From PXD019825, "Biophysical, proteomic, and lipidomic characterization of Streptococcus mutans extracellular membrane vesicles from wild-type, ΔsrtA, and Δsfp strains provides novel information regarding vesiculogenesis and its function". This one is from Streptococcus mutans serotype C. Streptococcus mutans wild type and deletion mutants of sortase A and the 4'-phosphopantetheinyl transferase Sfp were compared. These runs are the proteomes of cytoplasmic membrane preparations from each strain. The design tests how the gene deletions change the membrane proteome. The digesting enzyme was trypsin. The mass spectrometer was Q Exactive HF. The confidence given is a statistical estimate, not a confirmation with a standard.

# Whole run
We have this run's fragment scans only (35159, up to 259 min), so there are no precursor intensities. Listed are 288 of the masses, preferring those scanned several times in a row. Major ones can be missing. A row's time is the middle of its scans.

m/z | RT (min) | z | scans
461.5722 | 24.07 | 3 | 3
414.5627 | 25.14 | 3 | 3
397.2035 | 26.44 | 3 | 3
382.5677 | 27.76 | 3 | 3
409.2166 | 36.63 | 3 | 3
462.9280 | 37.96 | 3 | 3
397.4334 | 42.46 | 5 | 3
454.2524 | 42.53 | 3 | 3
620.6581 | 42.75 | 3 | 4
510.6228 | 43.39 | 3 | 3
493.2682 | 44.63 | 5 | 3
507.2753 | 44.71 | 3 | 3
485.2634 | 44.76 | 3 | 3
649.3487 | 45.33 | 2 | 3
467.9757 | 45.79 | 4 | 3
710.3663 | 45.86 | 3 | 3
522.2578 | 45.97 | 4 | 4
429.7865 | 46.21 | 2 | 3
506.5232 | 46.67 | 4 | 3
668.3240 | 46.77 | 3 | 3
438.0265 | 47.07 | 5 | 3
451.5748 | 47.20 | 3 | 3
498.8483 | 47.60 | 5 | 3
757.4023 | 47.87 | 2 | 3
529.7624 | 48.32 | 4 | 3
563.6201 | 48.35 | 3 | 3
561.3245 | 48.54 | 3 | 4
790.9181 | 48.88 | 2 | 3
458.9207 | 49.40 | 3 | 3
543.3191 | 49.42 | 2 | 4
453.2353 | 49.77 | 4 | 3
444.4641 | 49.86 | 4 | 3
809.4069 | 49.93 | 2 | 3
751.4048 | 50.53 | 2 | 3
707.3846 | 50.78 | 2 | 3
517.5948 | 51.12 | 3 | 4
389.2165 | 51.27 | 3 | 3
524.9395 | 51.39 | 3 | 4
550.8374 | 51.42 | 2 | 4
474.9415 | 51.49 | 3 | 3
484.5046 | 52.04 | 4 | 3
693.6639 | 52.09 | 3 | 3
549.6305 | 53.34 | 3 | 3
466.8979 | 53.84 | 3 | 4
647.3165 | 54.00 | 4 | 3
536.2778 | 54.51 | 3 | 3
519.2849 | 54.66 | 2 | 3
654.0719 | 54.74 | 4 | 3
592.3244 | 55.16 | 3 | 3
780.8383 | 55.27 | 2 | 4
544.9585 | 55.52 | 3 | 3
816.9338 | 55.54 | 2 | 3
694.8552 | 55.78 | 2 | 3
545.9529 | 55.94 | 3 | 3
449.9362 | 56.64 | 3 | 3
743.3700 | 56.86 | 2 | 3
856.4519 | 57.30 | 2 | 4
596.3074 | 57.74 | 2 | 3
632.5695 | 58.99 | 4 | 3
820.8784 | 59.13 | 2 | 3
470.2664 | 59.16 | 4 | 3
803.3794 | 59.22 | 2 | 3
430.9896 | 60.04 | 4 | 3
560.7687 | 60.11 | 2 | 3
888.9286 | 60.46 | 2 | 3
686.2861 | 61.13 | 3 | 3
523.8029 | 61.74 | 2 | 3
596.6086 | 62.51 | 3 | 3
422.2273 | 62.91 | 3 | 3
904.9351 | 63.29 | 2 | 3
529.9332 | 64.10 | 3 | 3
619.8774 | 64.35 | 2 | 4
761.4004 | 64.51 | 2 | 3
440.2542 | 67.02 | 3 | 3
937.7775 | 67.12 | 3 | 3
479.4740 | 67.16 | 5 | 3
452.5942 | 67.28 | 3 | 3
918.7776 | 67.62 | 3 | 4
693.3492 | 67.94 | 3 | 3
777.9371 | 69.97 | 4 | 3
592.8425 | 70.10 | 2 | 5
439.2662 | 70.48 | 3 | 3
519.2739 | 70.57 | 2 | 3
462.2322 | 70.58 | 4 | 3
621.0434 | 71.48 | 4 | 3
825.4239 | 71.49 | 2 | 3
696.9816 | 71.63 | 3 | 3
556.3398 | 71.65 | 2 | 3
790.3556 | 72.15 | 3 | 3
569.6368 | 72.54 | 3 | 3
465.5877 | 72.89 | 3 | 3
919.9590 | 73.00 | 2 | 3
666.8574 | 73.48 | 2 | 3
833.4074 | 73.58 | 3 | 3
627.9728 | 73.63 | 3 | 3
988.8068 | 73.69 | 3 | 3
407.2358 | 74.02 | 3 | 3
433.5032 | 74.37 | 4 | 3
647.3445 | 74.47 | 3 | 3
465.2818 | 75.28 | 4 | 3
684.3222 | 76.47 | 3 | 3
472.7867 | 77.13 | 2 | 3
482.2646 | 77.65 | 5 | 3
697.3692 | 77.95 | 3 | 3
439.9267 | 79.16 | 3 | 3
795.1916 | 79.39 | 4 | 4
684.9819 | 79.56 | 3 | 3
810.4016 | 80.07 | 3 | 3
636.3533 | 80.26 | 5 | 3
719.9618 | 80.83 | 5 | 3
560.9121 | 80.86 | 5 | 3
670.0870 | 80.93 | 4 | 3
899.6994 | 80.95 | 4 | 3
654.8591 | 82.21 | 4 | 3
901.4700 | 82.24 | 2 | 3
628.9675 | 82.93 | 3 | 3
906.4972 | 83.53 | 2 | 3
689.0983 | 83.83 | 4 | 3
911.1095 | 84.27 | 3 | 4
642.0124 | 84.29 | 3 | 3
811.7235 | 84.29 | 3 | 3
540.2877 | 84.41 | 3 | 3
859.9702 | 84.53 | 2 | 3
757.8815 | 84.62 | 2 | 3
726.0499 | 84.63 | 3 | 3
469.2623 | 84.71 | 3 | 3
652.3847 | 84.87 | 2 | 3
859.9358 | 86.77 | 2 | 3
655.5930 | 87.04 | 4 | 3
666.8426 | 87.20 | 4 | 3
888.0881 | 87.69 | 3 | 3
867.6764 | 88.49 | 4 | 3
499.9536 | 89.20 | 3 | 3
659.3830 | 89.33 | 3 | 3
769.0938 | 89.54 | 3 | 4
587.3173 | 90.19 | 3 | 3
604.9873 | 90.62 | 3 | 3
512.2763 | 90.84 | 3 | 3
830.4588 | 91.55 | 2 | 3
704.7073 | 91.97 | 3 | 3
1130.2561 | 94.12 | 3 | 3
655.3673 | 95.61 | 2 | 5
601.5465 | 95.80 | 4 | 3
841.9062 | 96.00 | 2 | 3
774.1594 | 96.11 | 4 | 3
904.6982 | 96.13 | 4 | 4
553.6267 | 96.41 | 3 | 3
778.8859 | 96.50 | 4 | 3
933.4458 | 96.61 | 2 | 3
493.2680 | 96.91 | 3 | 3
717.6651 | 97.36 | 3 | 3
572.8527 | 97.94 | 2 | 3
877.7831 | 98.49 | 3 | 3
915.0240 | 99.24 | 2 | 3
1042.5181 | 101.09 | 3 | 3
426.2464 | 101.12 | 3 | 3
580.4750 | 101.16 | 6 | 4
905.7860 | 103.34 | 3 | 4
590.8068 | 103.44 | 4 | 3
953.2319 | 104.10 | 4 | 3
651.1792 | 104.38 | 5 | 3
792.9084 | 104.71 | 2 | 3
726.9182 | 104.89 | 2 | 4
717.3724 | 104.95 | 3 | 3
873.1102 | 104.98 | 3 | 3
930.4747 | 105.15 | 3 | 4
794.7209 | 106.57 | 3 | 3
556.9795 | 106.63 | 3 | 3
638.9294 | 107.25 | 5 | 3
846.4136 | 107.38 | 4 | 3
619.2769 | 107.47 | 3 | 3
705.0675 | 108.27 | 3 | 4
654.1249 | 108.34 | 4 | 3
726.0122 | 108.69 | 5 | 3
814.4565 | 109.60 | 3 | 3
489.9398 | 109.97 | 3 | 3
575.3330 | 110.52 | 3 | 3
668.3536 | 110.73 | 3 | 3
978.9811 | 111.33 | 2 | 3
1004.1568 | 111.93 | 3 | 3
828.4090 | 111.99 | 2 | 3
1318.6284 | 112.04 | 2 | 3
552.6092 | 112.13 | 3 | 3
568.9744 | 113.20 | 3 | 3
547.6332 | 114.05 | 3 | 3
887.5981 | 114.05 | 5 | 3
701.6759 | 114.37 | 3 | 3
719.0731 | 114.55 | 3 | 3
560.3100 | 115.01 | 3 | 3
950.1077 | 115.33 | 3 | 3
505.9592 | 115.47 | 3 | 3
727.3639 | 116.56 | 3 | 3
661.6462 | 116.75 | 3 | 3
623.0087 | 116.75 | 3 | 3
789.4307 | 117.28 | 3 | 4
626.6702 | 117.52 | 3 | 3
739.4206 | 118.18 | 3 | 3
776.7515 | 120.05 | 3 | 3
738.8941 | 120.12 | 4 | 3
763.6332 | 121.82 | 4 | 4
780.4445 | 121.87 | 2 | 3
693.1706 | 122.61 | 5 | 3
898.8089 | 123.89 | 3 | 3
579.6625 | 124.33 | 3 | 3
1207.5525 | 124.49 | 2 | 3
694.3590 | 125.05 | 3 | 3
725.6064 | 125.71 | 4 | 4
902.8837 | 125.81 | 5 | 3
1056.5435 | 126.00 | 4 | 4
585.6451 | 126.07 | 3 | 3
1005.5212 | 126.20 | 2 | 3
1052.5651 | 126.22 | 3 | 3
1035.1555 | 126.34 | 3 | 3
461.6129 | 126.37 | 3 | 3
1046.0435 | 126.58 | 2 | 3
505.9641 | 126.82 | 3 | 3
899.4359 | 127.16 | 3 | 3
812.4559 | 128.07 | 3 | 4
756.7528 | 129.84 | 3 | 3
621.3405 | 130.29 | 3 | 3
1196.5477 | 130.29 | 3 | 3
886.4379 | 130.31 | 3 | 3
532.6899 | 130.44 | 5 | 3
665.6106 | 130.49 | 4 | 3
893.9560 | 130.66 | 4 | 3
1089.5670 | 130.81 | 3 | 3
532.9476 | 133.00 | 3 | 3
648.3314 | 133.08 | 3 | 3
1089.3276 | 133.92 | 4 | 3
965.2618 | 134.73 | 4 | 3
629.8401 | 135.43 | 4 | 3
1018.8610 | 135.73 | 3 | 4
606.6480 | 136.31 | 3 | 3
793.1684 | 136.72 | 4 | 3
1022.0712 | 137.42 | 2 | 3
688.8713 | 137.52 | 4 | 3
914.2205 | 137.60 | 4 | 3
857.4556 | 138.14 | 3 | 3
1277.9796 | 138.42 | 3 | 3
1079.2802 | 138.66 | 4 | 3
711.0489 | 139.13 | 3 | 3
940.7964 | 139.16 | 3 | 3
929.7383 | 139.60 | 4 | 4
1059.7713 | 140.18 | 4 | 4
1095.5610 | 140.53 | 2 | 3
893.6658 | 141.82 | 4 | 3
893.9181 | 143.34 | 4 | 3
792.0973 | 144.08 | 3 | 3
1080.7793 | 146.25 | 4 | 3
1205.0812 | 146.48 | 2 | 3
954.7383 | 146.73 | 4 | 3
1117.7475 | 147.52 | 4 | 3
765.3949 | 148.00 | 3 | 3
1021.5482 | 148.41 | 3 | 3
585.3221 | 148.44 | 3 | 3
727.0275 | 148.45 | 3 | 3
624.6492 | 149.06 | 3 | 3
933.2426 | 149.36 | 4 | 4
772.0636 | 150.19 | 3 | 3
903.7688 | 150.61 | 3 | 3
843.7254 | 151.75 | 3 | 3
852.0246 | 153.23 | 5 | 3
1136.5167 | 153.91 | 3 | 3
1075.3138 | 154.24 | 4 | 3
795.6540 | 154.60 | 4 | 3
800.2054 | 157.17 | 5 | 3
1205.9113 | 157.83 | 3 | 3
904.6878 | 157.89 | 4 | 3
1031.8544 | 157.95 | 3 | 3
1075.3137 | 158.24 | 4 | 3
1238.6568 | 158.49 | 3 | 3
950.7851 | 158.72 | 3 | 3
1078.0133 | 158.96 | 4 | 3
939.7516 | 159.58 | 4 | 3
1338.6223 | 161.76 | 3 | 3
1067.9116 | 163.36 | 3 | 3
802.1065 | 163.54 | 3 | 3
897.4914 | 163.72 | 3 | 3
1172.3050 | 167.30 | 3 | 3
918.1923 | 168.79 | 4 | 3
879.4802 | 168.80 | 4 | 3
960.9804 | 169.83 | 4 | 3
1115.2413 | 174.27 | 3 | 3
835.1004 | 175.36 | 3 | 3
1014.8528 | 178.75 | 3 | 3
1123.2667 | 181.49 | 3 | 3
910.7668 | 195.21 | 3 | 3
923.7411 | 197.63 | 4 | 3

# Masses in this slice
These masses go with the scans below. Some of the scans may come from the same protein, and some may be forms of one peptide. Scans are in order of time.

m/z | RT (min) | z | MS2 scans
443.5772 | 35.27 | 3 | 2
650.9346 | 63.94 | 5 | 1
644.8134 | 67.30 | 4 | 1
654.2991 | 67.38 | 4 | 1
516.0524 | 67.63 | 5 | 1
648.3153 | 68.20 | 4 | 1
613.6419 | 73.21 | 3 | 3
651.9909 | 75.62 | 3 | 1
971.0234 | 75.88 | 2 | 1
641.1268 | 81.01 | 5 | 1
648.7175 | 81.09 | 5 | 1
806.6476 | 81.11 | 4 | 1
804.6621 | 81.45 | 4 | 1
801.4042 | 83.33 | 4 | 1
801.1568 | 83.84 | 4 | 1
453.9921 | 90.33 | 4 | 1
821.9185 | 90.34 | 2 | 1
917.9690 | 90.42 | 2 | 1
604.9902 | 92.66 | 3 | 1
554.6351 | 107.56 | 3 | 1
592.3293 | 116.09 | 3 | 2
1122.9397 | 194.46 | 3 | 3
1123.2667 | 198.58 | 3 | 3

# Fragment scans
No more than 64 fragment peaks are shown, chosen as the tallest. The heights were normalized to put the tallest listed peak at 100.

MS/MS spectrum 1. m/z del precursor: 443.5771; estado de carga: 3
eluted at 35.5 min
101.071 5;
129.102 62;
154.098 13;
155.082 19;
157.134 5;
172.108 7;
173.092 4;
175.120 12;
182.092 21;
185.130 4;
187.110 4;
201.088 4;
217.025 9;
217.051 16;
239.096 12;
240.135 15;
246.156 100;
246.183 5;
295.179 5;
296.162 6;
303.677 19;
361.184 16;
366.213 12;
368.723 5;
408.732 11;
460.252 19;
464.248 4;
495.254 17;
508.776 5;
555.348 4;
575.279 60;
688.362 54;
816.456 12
Sequence: QALAEKLDVDAR, probability 99%
Protein: L-lactate dehydrogenase (ldh, P26283)
Ions assigned: y2 246.16 | y5 575.28 | y6 688.36 | b2-H2O 182.09 | y4 460.25 | b5-H2O 495.25 | y3 361.18 | b4-H2O 366.21 | y7 816.46 | y1 175.12 | y7++ 408.73 | a2 172.11 | b3-NH3 296.16 | b3-H2O 295.18 | int(AL-CO) 157.13 | a1 101.07 | b7-H2O++ 368.72 | y9++ 508.78 | int(AE) 201.09 | int(AL) 185.13 | y8-H2O++ 464.25 | int(AE-CO) 173.09

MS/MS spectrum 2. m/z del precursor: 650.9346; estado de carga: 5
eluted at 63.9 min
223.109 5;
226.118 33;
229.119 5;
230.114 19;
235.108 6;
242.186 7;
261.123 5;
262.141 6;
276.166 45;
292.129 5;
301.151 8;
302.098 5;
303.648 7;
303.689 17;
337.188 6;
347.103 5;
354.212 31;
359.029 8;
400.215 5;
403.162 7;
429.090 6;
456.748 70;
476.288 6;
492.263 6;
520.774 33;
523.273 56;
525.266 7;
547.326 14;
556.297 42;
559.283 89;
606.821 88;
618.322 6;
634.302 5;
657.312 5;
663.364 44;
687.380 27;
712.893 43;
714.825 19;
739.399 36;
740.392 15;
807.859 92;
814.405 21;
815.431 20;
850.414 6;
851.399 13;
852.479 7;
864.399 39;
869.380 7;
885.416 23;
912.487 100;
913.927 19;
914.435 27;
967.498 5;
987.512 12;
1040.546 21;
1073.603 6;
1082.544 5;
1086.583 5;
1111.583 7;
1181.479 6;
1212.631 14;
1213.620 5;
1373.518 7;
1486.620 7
Sequence: KIYAAKYEDC[Carbamidomethyl]ADADLVVITAGAPQKPGETR, probability 99%
Protein: L-lactate dehydrogenase (ldh, P26283)
Ions assigned: y8 912.49 | b14++ 807.86 | y5 559.28 | y12++ 606.82 | y8++ 456.75 | y2 276.17 | y13++ 663.36 | y14++ 712.89 | y11++ 556.30 | b15++ 864.40 | y10++ 520.77 | int(PQ) 226.12 | int(PQK) 354.21 | b16++ iso1 914.44 | y6 687.38 | y10 1040.55 | y7 815.43 | b16++ 913.93 | b12++ 714.83 | int(TAG) 230.11 | y12 1212.63 | b5 547.33 | int(TAGA) 301.15 | y11 1111.58 | b2 242.19 | int(YA) 235.11 | y9++ 492.26 | b4 476.29 | b11++ 657.31 | y4-NH3++ 223.11 | int(DC[Carbamidomethyl]A) 347.10 | b9 1082.54 | int(DL) 229.12
Likely co-fragmented peptide: EGDFITIQSYK/2 at m/z 650.82, with b3 302.10 | y4 525.27 | y6 739.40 | y7 852.48

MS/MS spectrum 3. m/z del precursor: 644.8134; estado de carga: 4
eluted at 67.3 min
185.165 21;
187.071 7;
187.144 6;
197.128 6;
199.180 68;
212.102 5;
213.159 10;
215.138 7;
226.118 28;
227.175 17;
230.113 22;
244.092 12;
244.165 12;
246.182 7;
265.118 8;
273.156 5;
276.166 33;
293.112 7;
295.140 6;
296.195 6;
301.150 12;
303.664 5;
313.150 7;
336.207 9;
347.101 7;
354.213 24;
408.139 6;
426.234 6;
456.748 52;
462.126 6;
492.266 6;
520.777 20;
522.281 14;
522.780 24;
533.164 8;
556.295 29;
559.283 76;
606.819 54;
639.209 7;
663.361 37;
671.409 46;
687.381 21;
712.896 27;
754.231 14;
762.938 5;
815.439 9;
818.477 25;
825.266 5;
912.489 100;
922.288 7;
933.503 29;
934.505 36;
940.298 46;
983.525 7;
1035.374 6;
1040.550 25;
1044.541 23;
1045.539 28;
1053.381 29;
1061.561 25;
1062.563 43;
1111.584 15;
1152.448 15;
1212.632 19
Compared with scan 2, the neutral mass is about 674.41 Da lighter. Shared peaks include scan 2's y10, y10++, y11, y11++, y12, y12++, y13++ and y14++. Moved by the same mass: scan 2's b9 to 408.14 (b3 here).
Sequence: YEDC[Carbamidomethyl]ADADLVVITAGAPQKPGETR, probability 99%
Protein: L-lactate dehydrogenase (ldh, P26283)
Ions assigned: y8 912.49 | y5 559.28 | y12++ 606.82 | y8++ 456.75 | b8 940.30 | y13++ 663.36 | y2 276.17 | y11++ 556.30 | b9 1053.38 | int(PQ) 226.12 | y14++ 712.90 | y10 1040.55 | int(PQK) 354.21 | int(TAG) 230.11 | int(LV-CO) 185.17 | y6 687.38 | y10++ 520.78 | y12 1212.63 | y11 1111.58 | b10 1152.45 | b6 754.23 | int(TAGA) 301.15 | int(LV) 213.16 | y7 815.44 | a2 265.12 | int(AD) 187.07 | int(IT) 215.14 | b2 293.11 | y9 983.53 | int(DC[Carbamidomethyl]A) 347.10 | b8-H2O 922.29 | b5 639.21 | b3 408.14 | int(IT-CO) 187.14 | int(IT-H2O) 197.13 | y9++ 492.27 | b9-H2O 1035.37 | int(DC[Carbamidomethyl]AD) 462.13 | int(TAG-H2O) 212.10 | b7 825.27
Likely co-fragmented peptide: LIQDFPNTIVK/2 at m/z 644.37, with b2 227.18 | y2 246.18 | y6 671.41 | y7 818.48 | y8 933.50 | y9 1061.56

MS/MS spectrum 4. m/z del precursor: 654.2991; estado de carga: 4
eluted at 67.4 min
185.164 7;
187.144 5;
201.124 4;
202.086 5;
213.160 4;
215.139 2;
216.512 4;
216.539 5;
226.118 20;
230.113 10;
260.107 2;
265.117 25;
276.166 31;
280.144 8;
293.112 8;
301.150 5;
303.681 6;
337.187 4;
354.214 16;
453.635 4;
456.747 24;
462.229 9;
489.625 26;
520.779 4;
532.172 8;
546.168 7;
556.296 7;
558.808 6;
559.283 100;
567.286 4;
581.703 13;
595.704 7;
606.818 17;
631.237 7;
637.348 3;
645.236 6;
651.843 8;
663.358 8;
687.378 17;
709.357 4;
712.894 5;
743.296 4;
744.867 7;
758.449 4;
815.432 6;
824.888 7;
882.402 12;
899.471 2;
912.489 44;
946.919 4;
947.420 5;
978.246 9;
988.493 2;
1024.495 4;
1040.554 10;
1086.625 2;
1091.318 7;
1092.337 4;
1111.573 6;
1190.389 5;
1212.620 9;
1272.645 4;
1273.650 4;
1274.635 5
Compared with scan 3, the neutral mass is about 37.94 Da heavier. The peaks in common include that scan's y10, y10++, y11, y11++, y12, y12++, y13++ and y14++. Shifted by that mass: that scan's b8 to 978.25, b9 to 1091.32, b10 to 1190.39.
Sequence: YEDC[Carbamidomethyl]ADADLVVITAGAPQKPGETR, carrying a calcium ion in place of two protons (+37.947 Da) at an undetermined site, probability 90%
Protein: L-lactate dehydrogenase (ldh, P26283)
Ions assigned: y5 559.28 | y8 912.49 | y2 276.17 | a2 265.12 | y8++ 456.75 | int(PQ) 226.12 | y12++ 606.82 | y6 687.38 | int(PQK) 354.21 | y10 1040.55 | int(TAG) 230.11 | b8 978.25 | y4 462.23 | y12 1212.62 | y5++ 280.14 | b2 293.11 | y13++ 663.36 | y11++ 556.30 | int(LV-CO) 185.16 | b9 1091.32 | y11 1111.57 | y7 815.43 | y14++ 712.89 | int(IT-CO) 187.14 | int(TAGA) 301.15 | b10 1190.39 | y10++ 520.78 | int(LV) 213.16 | y19++ 988.49 | int(IT) 215.14

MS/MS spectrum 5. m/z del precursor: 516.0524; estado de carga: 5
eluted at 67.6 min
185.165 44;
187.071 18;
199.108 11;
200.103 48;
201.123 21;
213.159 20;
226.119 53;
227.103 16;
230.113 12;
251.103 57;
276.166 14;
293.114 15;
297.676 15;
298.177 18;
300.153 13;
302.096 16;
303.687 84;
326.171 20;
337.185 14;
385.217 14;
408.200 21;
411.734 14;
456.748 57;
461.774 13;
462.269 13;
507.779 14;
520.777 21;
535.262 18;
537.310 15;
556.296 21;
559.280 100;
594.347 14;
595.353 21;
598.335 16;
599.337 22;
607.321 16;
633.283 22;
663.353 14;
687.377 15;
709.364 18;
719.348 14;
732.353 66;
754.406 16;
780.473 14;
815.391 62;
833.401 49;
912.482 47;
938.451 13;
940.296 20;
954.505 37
The same neutral mass as scan 3, in a different charge state and at about the same time. Recurring here: scan 3's y2, y5, y6, y8, y8++, y10++, y11++ and y13++.
Sequence: YEDC[Carbamidomethyl]ADADLVVITAGAPQKPGETR, probability 90%
Protein: L-lactate dehydrogenase (ldh, P26283)
Ions assigned: y5 559.28 | y8++ 456.75 | int(GAP) 226.12 | int(AGA) 200.10 | y8 912.48 | y10++ 520.78 | y11++ 556.30 | b8 940.30 | int(DAD) 302.10 | b2 293.11 | y6 687.38 | y13++ 663.35 | y2 276.17 | int(ADL) 300.15 | int(TAG) 230.11

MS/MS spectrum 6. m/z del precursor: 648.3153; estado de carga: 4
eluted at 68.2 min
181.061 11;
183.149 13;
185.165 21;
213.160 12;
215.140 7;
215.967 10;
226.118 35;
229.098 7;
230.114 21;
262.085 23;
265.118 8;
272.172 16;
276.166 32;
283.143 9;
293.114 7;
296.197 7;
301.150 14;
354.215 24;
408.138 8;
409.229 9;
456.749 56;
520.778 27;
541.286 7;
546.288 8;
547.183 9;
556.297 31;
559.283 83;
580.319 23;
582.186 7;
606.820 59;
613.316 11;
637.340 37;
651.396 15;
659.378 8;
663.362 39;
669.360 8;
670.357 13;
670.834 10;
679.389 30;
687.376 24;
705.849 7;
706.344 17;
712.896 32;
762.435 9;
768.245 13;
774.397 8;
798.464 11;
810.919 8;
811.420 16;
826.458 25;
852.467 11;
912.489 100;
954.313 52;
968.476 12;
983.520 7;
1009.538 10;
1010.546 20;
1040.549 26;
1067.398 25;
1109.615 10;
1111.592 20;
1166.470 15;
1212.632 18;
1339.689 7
Compared with scan 5, this peptide measures about 14.01 Da heavier. The peaks in common include that scan's y2, y5, y6, y8, y8++, y10++, y11++ and y13++. Moved by the same mass: scan 5's b8 to 954.31.
Sequence: YEDC[Propionamide]ADADLVVITAGAPQKPGETR, probability 70%
Protein: L-lactate dehydrogenase (ldh, P26283), if the peptide is right
Ions assigned: y8 912.49 | y5 559.28 | y12++ 606.82 | y8++ 456.75 | b8 954.31 | y13++ 663.36 | int(PQ) 226.12 | y14++ 712.90 | y2 276.17 | y11++ 556.30 | y10++ 520.78 | y10 1040.55 | b9 1067.40 | y6 687.38 | int(PQK) 354.22 | int(LV-CO) 185.17 | int(TAG) 230.11 | y11 1111.59 | y12 1212.63 | b10 1166.47 | int(TAGA) 301.15 | b6 768.25 | y20+++ 670.36 | int(LV) 213.16 | y15++ 762.44 | a2 265.12 | b3 408.14 | int(IT) 215.14 | y9 983.52 | b2 293.11 | b4 582.19

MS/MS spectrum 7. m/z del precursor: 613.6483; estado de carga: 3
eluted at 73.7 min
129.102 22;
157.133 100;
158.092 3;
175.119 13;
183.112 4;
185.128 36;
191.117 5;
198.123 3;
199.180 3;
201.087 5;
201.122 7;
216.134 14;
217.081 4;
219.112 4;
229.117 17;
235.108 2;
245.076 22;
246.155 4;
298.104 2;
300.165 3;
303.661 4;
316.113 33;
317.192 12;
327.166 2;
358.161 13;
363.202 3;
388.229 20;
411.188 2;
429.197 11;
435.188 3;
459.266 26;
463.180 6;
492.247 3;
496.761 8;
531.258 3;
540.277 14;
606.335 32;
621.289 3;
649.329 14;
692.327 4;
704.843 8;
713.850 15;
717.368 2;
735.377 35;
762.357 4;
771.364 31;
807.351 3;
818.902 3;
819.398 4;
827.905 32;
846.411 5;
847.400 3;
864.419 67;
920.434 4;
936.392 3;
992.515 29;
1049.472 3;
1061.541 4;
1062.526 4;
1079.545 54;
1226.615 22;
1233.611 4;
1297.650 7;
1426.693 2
Sequence: AIIDEAFSKEEFAAAAR, probability 99%
Protein: L-lactate dehydrogenase (ldh, P26283)
Ions assigned: a2 157.13 | y8 864.42 | y10 1079.55 | b2 185.13 | y7 735.38 | int(DEA) 316.11 | y6 606.34 | y15++ 827.91 | y14++ 771.36 | y9 992.52 | y5 459.27 | y11 1226.62 | int(DE) 245.08 | y4 388.23 | int(ID) 229.12 | y13++ 713.85 | int(SK) 216.13 | y10++ 540.28 | y12++ 649.33 | int(IDE) 358.16 | y1 175.12 | y3 317.19 | int(IDEA) 429.20 | y9++ 496.76 | y13-H2O++ 704.84 | y12 1297.65 | int(ID-CO) 201.12 | int(DEAF) 463.18 | int(EA) 201.09 | int(AF-CO) 191.12 | y8-H2O 846.41 | int(AF) 219.11 | y2 246.16 | y15-NH3++ 819.40 | y10-H2O 1061.54 | int(DE-CO) 217.08 | y14-H2O++ 762.36 | y10-NH3 1062.53 | y1-NH3 158.09 | y15-H2O++ 818.90 | int(FSKE) 492.25 | int(FSK) 363.20 | y8-NH3 847.40 | y3-NH3 300.17 | int(EAFS) 435.19 | int(SK-H2O) 198.12 | int(FS) 235.11 | y13 1426.69 | int(DEA-H2O) 298.10 | y7-H2O 717.37

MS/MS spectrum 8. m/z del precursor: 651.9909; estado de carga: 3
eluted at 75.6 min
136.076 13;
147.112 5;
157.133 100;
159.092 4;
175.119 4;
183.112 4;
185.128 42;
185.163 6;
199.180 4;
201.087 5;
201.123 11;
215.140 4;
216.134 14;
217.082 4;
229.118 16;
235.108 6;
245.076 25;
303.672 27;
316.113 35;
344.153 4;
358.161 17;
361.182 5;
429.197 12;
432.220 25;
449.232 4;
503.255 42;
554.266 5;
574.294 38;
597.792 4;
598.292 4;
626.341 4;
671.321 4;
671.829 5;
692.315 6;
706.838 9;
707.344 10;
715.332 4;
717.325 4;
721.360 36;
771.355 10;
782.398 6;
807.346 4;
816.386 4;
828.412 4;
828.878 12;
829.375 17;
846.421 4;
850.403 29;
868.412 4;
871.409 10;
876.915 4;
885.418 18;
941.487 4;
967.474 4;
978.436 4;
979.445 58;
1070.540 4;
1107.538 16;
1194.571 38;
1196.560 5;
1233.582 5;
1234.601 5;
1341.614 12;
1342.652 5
Against scan 7, this peptide measures about 115.03 Da heavier. The peaks in common include that scan's b2. Moved by the same mass: that scan's y2 to 361.18 (y3 here), y3 to 432.22 (y4 here), y4 to 503.26 (y5 here), y5 to 574.29 (y6 here), y6 to 721.36 (y7 here).
Sequence: AIIDEAFSKEEFAAAARN[Deamidated], probability 98%
Protein: L-lactate dehydrogenase (ldh, P26283)
Ions assigned: a2 157.13 | y9 979.45 | b2 185.13 | y5 503.26 | y11 1194.57 | y6 574.29 | y7 721.36 | int(DEA) 316.11 | y8 850.40 | y4 432.22 | int(DE) 245.08 | y16++ 885.42 | int(IDE) 358.16 | y15++ iso1 829.38 | int(ID) 229.12 | y10 1107.54 | int(SK) 216.13 | int(IDEA) 429.20 | y15++ 828.88 | int(ID-CO) 201.12 | y14++ 771.36 | y13++ iso1 707.34 | y13++ 706.84 | int(FS) 235.11 | y3 361.18 | y10++ 554.27 | b11 1233.58 | y12++ iso1 671.83 | int(EA) 201.09 | int(DE-CO) 217.08 | y11++ iso1 598.29 | y16-NH3++ 876.92 | y11++ 597.79 | y3-NH3 344.15 | y12++ 671.32

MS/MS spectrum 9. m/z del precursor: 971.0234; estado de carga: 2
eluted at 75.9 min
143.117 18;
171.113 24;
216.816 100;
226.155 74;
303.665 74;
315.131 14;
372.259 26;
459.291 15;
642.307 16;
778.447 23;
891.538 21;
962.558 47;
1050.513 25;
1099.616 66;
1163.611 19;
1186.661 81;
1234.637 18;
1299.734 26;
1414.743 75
Sequence: AVGDALDLSHALAFTSPKK, probability 99%
Protein: L-lactate dehydrogenase (ldh, P26283)
Ions assigned: y11 1186.66 | y13 1414.74 | int(PK) 226.16 | y10 1099.62 | y9 962.56 | y3 372.26 | y12 1299.73 | b11 1050.51 | b2 171.11 | y7 778.45 | y8 891.54 | b12 1163.61 | a2 143.12 | b13 1234.64 | b7 642.31 | y4 459.29

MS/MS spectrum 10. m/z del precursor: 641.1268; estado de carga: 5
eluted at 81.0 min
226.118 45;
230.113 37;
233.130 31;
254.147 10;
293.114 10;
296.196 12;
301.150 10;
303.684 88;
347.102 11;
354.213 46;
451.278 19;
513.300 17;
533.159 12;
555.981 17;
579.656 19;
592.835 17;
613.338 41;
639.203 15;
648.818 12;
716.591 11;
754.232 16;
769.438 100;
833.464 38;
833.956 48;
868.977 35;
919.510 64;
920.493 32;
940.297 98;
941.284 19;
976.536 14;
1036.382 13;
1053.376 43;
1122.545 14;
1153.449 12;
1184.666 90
Against scan 5, this peptide measures about 625.37 Da heavier. The peaks in common include scan 5's b2 and b8. Shifted by that mass, divided by the ion's charge: scan 5's y5 to 1184.67 (y11 here), y8++ to 769.44 (y14++ here), y10++ to 833.46 (y16++ here), y11++ to 868.98 (y17++ here).
Sequence: YEDC[Carbamidomethyl]ADADLVVITAGAPQKPGETRLDLVGK, probability 90%
Protein: L-lactate dehydrogenase (ldh, P26283)
Ions assigned: y14++ 769.44 | b8 940.30 | y11 1184.67 | y18++ 919.51 | int(PQK) 354.21 | int(PQ) 226.12 | b9 1053.38 | y18+++ 613.34 | y16++ 833.46 | int(TAG) 230.11 | y17++ 868.98 | y8++ 451.28 | y17+++ 579.66 | y11++ 592.84 | y16+++ 555.98 | y14+++ 513.30 | b6 754.23 | b5 639.20 | int(DC[Carbamidomethyl]A) 347.10 | b2 293.11 | int(TAGA) 301.15

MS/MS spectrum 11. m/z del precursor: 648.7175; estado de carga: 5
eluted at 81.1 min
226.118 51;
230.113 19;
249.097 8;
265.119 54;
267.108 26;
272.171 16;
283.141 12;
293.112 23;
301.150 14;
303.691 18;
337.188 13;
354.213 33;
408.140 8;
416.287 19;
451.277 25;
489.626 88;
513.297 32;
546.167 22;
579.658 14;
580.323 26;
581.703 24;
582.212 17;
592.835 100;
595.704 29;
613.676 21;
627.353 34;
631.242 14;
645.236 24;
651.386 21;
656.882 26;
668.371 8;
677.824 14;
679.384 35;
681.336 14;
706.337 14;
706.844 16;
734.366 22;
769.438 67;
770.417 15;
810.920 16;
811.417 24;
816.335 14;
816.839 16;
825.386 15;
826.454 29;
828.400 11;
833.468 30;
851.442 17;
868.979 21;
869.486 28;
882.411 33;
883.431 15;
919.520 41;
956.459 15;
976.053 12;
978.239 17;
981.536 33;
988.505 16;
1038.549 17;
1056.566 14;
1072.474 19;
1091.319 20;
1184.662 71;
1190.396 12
Sequence: YEDC[Carbamidomethyl]ADADLVVITAGAPQKPGETRLDLVGK and a calcium ion in place of two protons (+37.947 Da), position not fixed by the fragments, probability 40%
Protein: L-lactate dehydrogenase (ldh, P26283), if the peptide is right
Ions assigned: y11++ 592.84 | y11 1184.66 | y14++ 769.44 | a2 265.12 | int(GAP) 226.12 | int(PQK) 354.21 | y14+++ 513.30 | y16++ 833.47 | y17++ iso1 869.49 | y12++ 656.88 | y8++ 451.28 | b2 293.11 | y17++ 868.98 | b9 1091.32 | int(TAG) 230.11 | y4 416.29 | b8 978.24 | int(TAGA) 301.15 | y17+++ 579.66 | b10 1190.40 | y19++ 976.05 | b3 408.14

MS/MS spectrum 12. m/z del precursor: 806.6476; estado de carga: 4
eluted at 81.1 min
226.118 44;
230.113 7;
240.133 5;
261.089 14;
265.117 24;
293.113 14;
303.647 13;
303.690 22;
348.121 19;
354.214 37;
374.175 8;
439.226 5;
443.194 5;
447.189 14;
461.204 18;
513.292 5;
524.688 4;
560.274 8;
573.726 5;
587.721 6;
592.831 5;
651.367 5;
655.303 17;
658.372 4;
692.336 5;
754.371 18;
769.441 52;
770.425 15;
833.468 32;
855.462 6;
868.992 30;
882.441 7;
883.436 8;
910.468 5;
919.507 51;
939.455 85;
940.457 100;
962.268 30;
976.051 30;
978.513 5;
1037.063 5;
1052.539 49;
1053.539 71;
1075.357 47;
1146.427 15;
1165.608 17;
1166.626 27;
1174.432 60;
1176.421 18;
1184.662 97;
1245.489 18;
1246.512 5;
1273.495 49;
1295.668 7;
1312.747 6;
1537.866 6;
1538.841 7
Sequence: YEDC[Carbamidomethyl]ADADLVVITAGAPQKPGETRLDLVGK + a sodium ion in place of a proton (+21.982 Da) (site open), probability 40%
Protein: L-lactate dehydrogenase (ldh, P26283), if the peptide is right
Ions assigned: y11 1184.66 | b10 1174.43 | y14++ 769.44 | y18++ 919.51 | b11 1273.50 | b9 1075.36 | int(PQ) 226.12 | int(PQK) 354.21 | y16++ 833.47 | y19++ 976.05 | b8 962.27 | y17++ 868.99 | a2 265.12 | b2 293.11 | int(TAG) 230.11 | y14 1537.87 | y12 1312.75 | y14+++ 513.29 | y11++ 592.83

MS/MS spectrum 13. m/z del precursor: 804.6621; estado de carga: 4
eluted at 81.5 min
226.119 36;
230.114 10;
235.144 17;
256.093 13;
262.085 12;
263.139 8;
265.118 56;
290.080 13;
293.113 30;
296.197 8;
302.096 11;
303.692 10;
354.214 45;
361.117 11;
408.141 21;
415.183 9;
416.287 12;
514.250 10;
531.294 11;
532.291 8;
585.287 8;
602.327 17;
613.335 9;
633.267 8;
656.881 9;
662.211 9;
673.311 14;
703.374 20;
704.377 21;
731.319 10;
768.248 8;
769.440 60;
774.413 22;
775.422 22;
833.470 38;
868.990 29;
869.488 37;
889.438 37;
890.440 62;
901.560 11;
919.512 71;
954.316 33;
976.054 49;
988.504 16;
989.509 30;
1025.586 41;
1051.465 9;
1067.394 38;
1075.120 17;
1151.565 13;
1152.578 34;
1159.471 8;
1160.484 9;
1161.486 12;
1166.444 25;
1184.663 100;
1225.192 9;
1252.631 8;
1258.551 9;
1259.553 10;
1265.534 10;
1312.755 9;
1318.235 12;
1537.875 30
Relative to scan 10, the neutral mass is about 14.02 Da heavier. The peaks in common include that scan's b2, y11, y14++, y16++, y17++, y18++ and y18+++. Moved by the same mass: that scan's b6 to 768.25, b8 to 954.32, b9 to 1067.39.
Sequence: YEDC[Propionamide]ADADLVVITAGAPQKPGETRLDLVGK, probability 70%
Protein: L-lactate dehydrogenase (ldh, P26283), if the peptide is right
Ions assigned: y11 1184.66 | y18++ 919.51 | y14++ 769.44 | a2 265.12 | y19++ 976.05 | int(PQK) 354.21 | y20++ 1025.59 | y16++ 833.47 | b9 1067.39 | y17++ iso1 869.49 | int(PQ) 226.12 | b8 954.32 | b2 293.11 | y14 1537.88 | y17++ 868.99 | b3 408.14 | y21++ 1075.12 | int(DC[Propionamide]) 290.08 | y4 416.29 | int(DC[Propionamide]-CO) 262.09 | int(DAD) 302.10 | int(DC[Propionamide]A) 361.12 | b11 1265.53 | int(TAG) 230.11 | y12 1312.76 | y18+++ 613.34 | y12++ 656.88 | int(DADL) 415.18 | b6 768.25

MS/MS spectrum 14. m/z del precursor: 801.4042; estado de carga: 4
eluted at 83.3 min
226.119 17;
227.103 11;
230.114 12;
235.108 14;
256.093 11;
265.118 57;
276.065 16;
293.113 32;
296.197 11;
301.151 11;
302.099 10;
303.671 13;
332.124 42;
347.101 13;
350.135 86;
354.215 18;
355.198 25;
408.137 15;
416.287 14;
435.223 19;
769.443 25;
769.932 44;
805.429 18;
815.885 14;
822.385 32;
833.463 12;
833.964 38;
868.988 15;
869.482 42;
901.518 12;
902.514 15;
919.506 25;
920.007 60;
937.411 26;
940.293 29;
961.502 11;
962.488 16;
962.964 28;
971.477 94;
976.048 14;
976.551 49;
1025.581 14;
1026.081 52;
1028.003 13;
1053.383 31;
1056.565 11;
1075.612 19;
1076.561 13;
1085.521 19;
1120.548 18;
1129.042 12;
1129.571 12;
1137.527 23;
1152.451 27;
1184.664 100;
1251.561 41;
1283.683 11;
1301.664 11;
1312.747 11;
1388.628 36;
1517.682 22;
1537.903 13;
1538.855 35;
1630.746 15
Compared with scan 10, the neutral mass is about 0.99 Da heavier. The peaks in common include scan 10's b2, b8, b9 and y11. Moved by the same mass, divided by the ion's charge: scan 10's y14++ to 769.93, y16++ to 833.96, y17++ to 869.48, y18++ to 920.01.
Sequence: YEDC[Carbamidomethyl]ADADLVVITAGAPQ[Deamidated]KPGETRLDLVGK, probability 85%
Protein: L-lactate dehydrogenase (ldh, P26283)
Ions assigned: y11 1184.66 | y18++ 920.01 | a2 265.12 | y20++ 1026.08 | y19++ 976.55 | y14++ 769.93 | y17++ 869.48 | y16++ 833.96 | y14 1538.86 | b2 293.11 | b9 1053.38 | b8 940.29 | b10 1152.45 | int(PQ[Deamidated]K) 355.20 | y21++ 1075.61 | int(GAP) 226.12 | int(DC[Carbamidomethyl]) 276.07 | b3 408.14 | y4 416.29 | int(DC[Carbamidomethyl]A) 347.10 | int(TAG) 230.11 | int(TAGA) 301.15 | int(PQ[Deamidated]) 227.10 | y12 1312.75 | int(DAD) 302.10

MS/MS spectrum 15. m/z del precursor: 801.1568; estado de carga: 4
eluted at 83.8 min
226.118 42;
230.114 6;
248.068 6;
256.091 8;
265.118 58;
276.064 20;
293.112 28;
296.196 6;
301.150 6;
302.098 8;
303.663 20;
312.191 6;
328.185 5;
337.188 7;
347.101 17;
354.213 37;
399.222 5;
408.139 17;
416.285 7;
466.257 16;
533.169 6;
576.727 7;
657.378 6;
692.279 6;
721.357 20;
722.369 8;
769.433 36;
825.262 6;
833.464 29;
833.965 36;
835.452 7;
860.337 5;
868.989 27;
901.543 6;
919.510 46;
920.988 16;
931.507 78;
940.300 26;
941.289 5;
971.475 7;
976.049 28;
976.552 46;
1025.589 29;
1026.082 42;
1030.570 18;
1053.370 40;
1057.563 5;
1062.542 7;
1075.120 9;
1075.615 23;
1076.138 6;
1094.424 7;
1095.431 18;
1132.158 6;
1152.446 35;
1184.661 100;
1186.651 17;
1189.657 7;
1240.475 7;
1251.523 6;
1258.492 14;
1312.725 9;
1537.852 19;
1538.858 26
The same neutral mass as scan 10, at another charge, but 3 min later. Recurring here: that scan's b2, b8, b9, y11, y14++, y16++, y17++ and y18++.
Sequence: YEDC[Carbamidomethyl]ADADLVVITAGAPQKPGETRLDLVGK, probability 99%
Protein: L-lactate dehydrogenase (ldh, P26283)
Ions assigned: y11 1184.66 | a2 265.12 | y18++ 919.51 | y19++ iso1 976.55 | y20++ iso1 1026.08 | int(PQ) 226.12 | b9 1053.37 | int(PQK) 354.21 | y16++ iso1 833.97 | y14++ 769.43 | b10 1152.45 | y20++ 1025.59 | y16++ 833.46 | b2 293.11 | y19++ 976.05 | y17++ 868.99 | y14 iso1 1538.86 | b8 940.30 | int(DC[Carbamidomethyl]) 276.06 | y14 1537.85 | y9 1030.57 | int(DC[Carbamidomethyl]A) 347.10 | b3 408.14 | y21++ 1075.12 | int(DAD) 302.10 | y4 416.29 | int(TAG) 230.11 | int(DC[Carbamidomethyl]-CO) 248.07 | int(TAGA) 301.15 | b7 825.26 | b11 1251.52 | y8 901.54 | int(DLV) 328.19 | int(ADLV) 399.22

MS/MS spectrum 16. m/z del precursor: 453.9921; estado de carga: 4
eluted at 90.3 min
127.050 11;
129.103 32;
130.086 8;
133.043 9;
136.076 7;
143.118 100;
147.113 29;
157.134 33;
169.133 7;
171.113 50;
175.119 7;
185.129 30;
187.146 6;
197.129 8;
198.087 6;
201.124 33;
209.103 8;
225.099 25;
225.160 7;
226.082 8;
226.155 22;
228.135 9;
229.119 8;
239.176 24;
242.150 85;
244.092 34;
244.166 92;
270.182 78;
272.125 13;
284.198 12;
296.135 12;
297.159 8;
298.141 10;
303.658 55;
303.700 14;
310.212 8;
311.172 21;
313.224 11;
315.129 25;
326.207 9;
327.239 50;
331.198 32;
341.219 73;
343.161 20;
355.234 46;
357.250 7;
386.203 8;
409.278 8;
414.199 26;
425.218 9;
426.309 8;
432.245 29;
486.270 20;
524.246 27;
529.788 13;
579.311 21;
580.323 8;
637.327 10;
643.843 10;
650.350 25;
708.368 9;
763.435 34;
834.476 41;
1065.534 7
Compared with scan 9, the neutral mass is about 128.09 Da lighter. Recurring here: scan 9's b2. Shifted by that mass: scan 9's y3 to 244.17 (y2 here), y4 to 331.20 (y3 here), y7 to 650.35 (y6 here), y8 to 763.44 (y7 here), y9 to 834.48 (y8 here).
Sequence: AVGDALDLSHALAFTSPK, probability 99%
Protein: L-lactate dehydrogenase (ldh, P26283)
Ions assigned: a2 143.12 | y2 244.17 | b2 171.11 | y8 834.48 | int(GDA) 244.09 | y7 763.44 | y1-H2O 129.10 | y3 331.20 | y4 432.25 | y1 147.11 | b5 414.20 | y6 650.35 | y2-H2O 226.16 | y5 579.31 | b4 343.16 | y9++ 486.27 | y10++ 529.79 | int(VGD) 272.13 | int(SHA) 296.14 | y12++ 643.84 | b3 228.14 | y1-NH3 130.09 | a5 386.20

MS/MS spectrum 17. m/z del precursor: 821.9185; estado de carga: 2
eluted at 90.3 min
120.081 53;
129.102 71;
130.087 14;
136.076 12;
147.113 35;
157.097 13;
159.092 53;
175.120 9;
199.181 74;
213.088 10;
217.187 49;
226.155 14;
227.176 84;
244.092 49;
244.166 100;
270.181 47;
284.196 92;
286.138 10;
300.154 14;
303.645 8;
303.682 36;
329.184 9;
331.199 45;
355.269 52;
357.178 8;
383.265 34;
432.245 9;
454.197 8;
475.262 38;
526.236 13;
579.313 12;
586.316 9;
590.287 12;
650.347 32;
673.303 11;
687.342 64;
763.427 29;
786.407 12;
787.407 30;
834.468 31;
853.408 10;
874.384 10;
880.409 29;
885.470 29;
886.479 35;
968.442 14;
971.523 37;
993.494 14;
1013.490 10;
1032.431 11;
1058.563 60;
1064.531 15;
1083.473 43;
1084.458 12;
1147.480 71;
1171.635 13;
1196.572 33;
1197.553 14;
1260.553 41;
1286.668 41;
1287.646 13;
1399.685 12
Against scan 16, this peptide measures about 170.12 Da lighter. Shared peaks include scan 16's y1, y2, y3, y4, y5, y6, y7 and y8.
Sequence: GDALDLSHALAFTSPK, probability 90%
Protein: L-lactate dehydrogenase (ldh, P26283)
Ions assigned: y2 244.17 | y1-H2O 129.10 | y10 1058.56 | imm(F) 120.08 | b3 244.09 | y3 331.20 | y12 1286.67 | y9 971.52 | y1 147.11 | y6 650.35 | y8 834.47 | b9 880.41 | y7 763.43 | b11 1064.53 | int(DAL) 300.15 | y1-NH3 130.09 | y2-H2O 226.16 | b10 993.49 | y11 1171.64 | y5 579.31 | b14 1399.69 | int(TSP) 286.14 | y4 432.25 | y11++ 586.32 | b5-H2O 454.20 | b4 357.18

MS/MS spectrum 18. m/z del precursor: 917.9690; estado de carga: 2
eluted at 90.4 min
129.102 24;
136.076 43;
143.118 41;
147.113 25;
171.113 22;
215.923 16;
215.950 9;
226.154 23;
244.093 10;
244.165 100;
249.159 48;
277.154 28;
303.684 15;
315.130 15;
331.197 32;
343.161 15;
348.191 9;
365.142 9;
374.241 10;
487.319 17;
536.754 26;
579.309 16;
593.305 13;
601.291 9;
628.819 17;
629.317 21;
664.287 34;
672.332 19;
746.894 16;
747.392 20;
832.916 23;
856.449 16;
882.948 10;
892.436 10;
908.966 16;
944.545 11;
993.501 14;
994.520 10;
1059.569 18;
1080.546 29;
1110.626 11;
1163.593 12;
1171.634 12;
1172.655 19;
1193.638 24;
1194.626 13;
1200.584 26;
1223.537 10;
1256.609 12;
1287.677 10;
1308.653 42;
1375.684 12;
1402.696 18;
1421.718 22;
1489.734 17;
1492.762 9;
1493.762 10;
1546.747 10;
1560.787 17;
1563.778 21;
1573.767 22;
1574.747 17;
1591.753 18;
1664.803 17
Sequence: not identified

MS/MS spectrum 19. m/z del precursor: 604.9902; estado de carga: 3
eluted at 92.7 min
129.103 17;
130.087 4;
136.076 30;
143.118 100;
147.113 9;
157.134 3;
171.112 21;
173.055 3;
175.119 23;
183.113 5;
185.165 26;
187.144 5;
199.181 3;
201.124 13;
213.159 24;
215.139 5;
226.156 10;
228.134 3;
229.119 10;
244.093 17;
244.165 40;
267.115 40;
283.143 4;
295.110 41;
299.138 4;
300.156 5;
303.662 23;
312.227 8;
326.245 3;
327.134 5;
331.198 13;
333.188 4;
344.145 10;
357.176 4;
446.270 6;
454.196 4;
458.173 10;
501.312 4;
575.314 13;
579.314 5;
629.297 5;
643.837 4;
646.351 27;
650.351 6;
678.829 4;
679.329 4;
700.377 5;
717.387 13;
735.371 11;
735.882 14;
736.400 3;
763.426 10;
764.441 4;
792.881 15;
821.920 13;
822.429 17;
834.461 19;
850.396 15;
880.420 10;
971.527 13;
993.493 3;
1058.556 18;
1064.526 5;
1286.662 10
The same neutral mass as scan 16, at another charge, but 2 min later. Recurring here: that scan's y1, y2, y3, y5, y6, y7, y8 and y12++.
Sequence: AVGDALDLSHALAFTSPK, probability 99%
Protein: L-lactate dehydrogenase (ldh, P26283)
Ions assigned: a2 143.12 | y2 244.17 | b2 171.11 | y8 834.46 | y10 1058.56 | y16++ iso1 822.43 | int(GDA) 244.09 | y1-H2O 129.10 | y3 331.20 | y16++ 821.92 | y9 971.53 | y12 1286.66 | y2-H2O 226.16 | y7 763.43 | y1 147.11 | y6 650.35 | y13++ 700.38 | y5 579.31 | int(DAL) 300.16 | y1-NH3 130.09 | y12++ 643.84 | int(GDAL) 357.18 | b3 228.13
Likely co-fragmented peptide: VLVILEEGNQAAELSAR/3 at m/z 604.66, with y1 175.12 | b2 213.16 | b3 312.23 | y3 333.19 | y4 446.27 | y5 575.31 | y6 646.35 | y7 717.39

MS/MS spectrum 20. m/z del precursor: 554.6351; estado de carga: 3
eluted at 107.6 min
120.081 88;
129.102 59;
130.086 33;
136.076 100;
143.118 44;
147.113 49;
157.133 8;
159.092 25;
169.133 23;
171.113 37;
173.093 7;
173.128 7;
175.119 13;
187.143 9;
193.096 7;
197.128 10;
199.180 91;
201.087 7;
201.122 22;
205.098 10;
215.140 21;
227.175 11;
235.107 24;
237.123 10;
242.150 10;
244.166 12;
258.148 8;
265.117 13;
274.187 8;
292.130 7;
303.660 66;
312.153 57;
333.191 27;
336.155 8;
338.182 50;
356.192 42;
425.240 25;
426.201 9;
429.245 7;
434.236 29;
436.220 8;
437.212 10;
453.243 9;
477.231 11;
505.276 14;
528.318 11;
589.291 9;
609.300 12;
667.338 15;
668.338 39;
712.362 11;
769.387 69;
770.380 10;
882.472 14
Sequence: VAANPVDILTYATWK, probability 99%
Protein: L-lactate dehydrogenase (ldh, P26283)
Ions assigned: imm(Y) 136.08 | int(IL-CO) 199.18 | y6 769.39 | y1-H2O 129.10 | int(PVD) 312.15 | b4-H2O 338.18 | y1 147.11 | a2 143.12 | b4 356.19 | y5 668.34 | b2 171.11 | y1-NH3 130.09 | y3 434.24 | y2 333.19 | int(PVDI) 425.24 | imm(W) 159.09 | int(YA) 235.11 | int(PV-CO) 169.13 | int(LT) 215.14 | b7 667.34 | y4 505.28 | y7 882.47 | int(TY) 265.12 | int(IL) 227.18 | b3 242.15 | int(PV) 197.13 | int(TY-CO) 237.12 | b5 453.24 | int(LT-CO) 187.14 | b5-NH3 436.22 | int(TYA) 336.16 | int(AT) 173.09

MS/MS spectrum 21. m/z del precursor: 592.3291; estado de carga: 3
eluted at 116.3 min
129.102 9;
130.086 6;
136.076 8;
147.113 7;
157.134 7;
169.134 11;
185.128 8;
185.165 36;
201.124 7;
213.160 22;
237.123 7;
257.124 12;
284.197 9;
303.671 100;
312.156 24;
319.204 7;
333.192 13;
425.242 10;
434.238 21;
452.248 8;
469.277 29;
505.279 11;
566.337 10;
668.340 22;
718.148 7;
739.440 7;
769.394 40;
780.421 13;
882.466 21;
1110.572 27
Against scan 20, this peptide measures about 113.08 Da heavier. Recurring here: that scan's y1, y2, y3, y4, y5, y6 and y7. Moved by the same mass: that scan's b2 to 284.20 (b3 here), b4 to 469.28 (b5 here), b5 to 566.34 (b6 here), b7 to 780.42 (b8 here).
Sequence: LVAANPVDILTYATWK, probability 99%
Protein: L-lactate dehydrogenase (ldh, P26283)
Ions assigned: y6 769.39 | a2 185.17 | b5 469.28 | y9 1110.57 | int(PVD) 312.16 | b2 213.16 | y5 668.34 | y7 882.47 | y3 434.24 | b8 780.42 | y2 333.19 | int(AAN) 257.12 | y4 505.28 | b6 566.34 | int(PVDI) 425.24 | b3 284.20 | y1-H2O 129.10 | b5-NH3 452.25 | imm(Y) 136.08 | y1 147.11 | y1-NH3 130.09

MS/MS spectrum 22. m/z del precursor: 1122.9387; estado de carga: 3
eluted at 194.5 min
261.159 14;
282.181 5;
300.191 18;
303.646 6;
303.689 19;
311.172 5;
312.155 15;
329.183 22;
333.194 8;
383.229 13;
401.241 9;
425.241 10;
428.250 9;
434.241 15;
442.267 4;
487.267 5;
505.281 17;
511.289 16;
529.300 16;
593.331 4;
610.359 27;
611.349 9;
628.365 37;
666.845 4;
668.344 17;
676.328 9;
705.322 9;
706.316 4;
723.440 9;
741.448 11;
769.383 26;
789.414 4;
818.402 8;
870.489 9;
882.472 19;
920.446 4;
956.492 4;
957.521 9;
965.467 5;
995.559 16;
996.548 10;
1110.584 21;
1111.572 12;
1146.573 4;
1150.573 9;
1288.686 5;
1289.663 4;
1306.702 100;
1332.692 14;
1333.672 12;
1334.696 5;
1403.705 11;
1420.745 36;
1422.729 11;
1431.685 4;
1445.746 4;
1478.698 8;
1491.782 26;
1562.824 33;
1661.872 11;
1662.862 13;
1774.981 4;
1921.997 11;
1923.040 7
Relative to scan 21, the neutral mass is about 1591.83 Da heavier. The peaks in common include that scan's y2, y3, y4, y5, y6, y7 and y9.
Sequence: SIVTQVIESGFNGIFLVAANPVDILTYATWK, probability 99%
Protein: L-lactate dehydrogenase (ldh, P26283)
Ions assigned: y11 1306.70 | b6 628.37 | y12 1420.75 | y14 1562.82 | b6-H2O 610.36 | y6 769.38 | y13 1491.78 | int(VTQ) 329.18 | y9 1110.58 | y7 882.47 | b3 300.19 | y4 505.28 | y5 668.34 | b5-H2O 511.29 | b5 529.30 | y8 995.56 | y3 434.24 | int(PVD) 312.16 | b13 1332.69 | int(IF) 261.16 | b4-H2O 383.23 | y15 iso1 1662.86 | y12-NH3 1403.71 | y15 1661.87 | b7 741.45 | int(PVDI) 425.24 | b10-H2O 996.55 | b4 401.24 | int(VTQV) 428.25 | b6-NH3 611.35 | b8 870.49 | b7-H2O 723.44 | b9 957.52 | y2 333.19 | int(NPV) 311.17 | b3-H2O 282.18 | y11-H2O 1288.69 | y4-H2O 487.27 | int(IVTQ) 442.27 | b14 1445.75 | y11-NH3 1289.66 | y16 1774.98

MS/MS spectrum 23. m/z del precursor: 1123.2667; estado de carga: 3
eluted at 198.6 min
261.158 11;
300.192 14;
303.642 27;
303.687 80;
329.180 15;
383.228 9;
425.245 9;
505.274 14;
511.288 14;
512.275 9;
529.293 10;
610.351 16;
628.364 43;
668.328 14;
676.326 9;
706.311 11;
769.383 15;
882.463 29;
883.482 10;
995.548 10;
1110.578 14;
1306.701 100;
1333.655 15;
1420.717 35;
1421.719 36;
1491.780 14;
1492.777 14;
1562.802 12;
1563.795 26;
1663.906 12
Against scan 22, the neutral mass is about 0.98 Da heavier. The peaks in common include that scan's y6, y7, y8, y9, y11, y12, y13 and y14. Shifted by that mass: scan 22's b13 to 1333.66.
Sequence: SIVTQVIESGFN[Deamidated]GIFLVAANPVDILTYATWK, probability 60% / SIVTQVIESGFNGIFLVAAN[Deamidated]PVDILTYATWK, probability 25%
The doubt is over which residue is modified.
Protein: L-lactate dehydrogenase (ldh, P26283)
Ions assigned under the best match: y11 1306.70 | b6 628.36 | y12 iso1 1421.72 | y12 1420.72 | y7 882.46 | b6-H2O 610.35 | int(VTQ) 329.18 | b13 1333.66 | y6 769.38 | y13 iso1 1492.78 | y13 1491.78 | b3 300.19 | b5-H2O 511.29 | y9 1110.58 | y4 505.27 | y5 668.33 | y14 1562.80 | int(IF) 261.16 | y8 995.55 | b5 529.29 | b4-H2O 383.23 | b5-NH3 512.28

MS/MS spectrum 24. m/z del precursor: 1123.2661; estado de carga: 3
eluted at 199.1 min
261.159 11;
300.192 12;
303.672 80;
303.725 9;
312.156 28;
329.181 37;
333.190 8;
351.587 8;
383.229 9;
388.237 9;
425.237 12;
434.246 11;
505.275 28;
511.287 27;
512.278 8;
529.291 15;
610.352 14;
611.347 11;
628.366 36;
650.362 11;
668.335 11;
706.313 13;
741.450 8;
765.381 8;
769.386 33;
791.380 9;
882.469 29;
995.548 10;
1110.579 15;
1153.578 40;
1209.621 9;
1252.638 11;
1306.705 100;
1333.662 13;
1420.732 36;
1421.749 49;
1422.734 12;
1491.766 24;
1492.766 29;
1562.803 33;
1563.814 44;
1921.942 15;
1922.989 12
Against scan 22, this peptide measures about 0.98 Da heavier. Recurring here: scan 22's y6, y7, y8, y9, y11, y12, y13 and y14. Moved by the same mass: scan 22's b13 to 1333.66.
Sequence: SIVTQVIESGFN[Deamidated]GIFLVAANPVDILTYATWK, probability 85% / SIVTQVIESGFNGIFLVAAN[Deamidated]PVDILTYATWK, probability 10%
The doubt is over which residue is modified.
Protein: L-lactate dehydrogenase (ldh, P26283)
Ions assigned under the best match: y11 1306.71 | y14 iso1 1563.81 | int(VTQ) 329.18 | b6 628.37 | y12 1420.73 | y14 1562.80 | y6 769.39 | y7 882.47 | y13 iso1 1492.77 | y4 505.28 | int(PVD) 312.16 | b5-H2O 511.29 | y13 1491.77 | y9 1110.58 | b5 529.29 | b6-H2O 610.35 | b13 1333.66 | b3 300.19 | int(PVDI) 425.24 | y5 668.34 | int(IF) 261.16 | y3 434.25 | b6-NH3 611.35 | y8 995.55 | b4-H2O 383.23 | b7 741.45 | y2 333.19 | b5-NH3 512.28

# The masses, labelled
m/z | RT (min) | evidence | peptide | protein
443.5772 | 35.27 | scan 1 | QALAEKLDVDAR | ldh
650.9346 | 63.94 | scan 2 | KIYAAKYEDC[Carbamidomethyl]ADADLVVITAGAPQKPGETR | ldh
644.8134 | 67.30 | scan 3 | YEDC[Carbamidomethyl]ADADLVVITAGAPQKPGETR | ldh
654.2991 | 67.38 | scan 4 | YEDC[Carbamidomethyl]ADADLVVITAGAPQKPGETR and a calcium ion in place of two protons (+37.947 Da), position not fixed by the fragments | ldh
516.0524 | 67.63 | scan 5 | YEDC[Carbamidomethyl]ADADLVVITAGAPQKPGETR | ldh
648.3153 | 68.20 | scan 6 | YEDC[Propionamide]ADADLVVITAGAPQKPGETR (uncertain) | ldh, if the peptide is right
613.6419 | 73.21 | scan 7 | AIIDEAFSKEEFAAAAR | ldh
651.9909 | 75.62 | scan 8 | AIIDEAFSKEEFAAAARN[Deamidated] | ldh
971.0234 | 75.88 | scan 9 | AVGDALDLSHALAFTSPKK | ldh
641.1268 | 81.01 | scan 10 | YEDC[Carbamidomethyl]ADADLVVITAGAPQKPGETRLDLVGK | ldh
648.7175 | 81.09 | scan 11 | YEDC[Carbamidomethyl]ADADLVVITAGAPQKPGETRLDLVGK, carrying a calcium ion in place of two protons (+37.947 Da) at an undetermined site (only a guess) | ldh, if the peptide is right
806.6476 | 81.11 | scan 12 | YEDC[Carbamidomethyl]ADADLVVITAGAPQKPGETRLDLVGK with a sodium ion in place of a proton (+21.982 Da) (unlocalised) (only a guess) | ldh, if the peptide is right
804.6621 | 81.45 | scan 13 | YEDC[Propionamide]ADADLVVITAGAPQKPGETRLDLVGK (uncertain) | ldh, if the peptide is right
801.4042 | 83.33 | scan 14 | YEDC[Carbamidomethyl]ADADLVVITAGAPQ[Deamidated]KPGETRLDLVGK | ldh
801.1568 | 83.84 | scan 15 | YEDC[Carbamidomethyl]ADADLVVITAGAPQKPGETRLDLVGK | ldh
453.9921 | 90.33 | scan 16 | AVGDALDLSHALAFTSPK | ldh
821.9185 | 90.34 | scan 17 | GDALDLSHALAFTSPK | ldh
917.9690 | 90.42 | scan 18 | unassigned | -
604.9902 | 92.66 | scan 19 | AVGDALDLSHALAFTSPK | ldh
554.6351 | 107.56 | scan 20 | VAANPVDILTYATWK | ldh
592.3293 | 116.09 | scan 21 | LVAANPVDILTYATWK | ldh
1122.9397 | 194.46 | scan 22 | SIVTQVIESGFNGIFLVAANPVDILTYATWK | ldh
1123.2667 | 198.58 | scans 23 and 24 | SIVTQVIESGFN[Deamidated]GIFLVAANPVDILTYATWK (site uncertain) | ldh

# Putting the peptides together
- Scans 1, 2, 3, 4, 5, 7, 8, 9, 10, 14, 15, 16, 17, 19, 20, 21, 22, 23 and 24: 12 peptides of L-lactate dehydrogenase (ldh, P26283). These scans cover residues 47-100, 107-137, 160-171 and 311-328 of its 328 residues. Scans 6, 11, 12 and 13 may belong here too.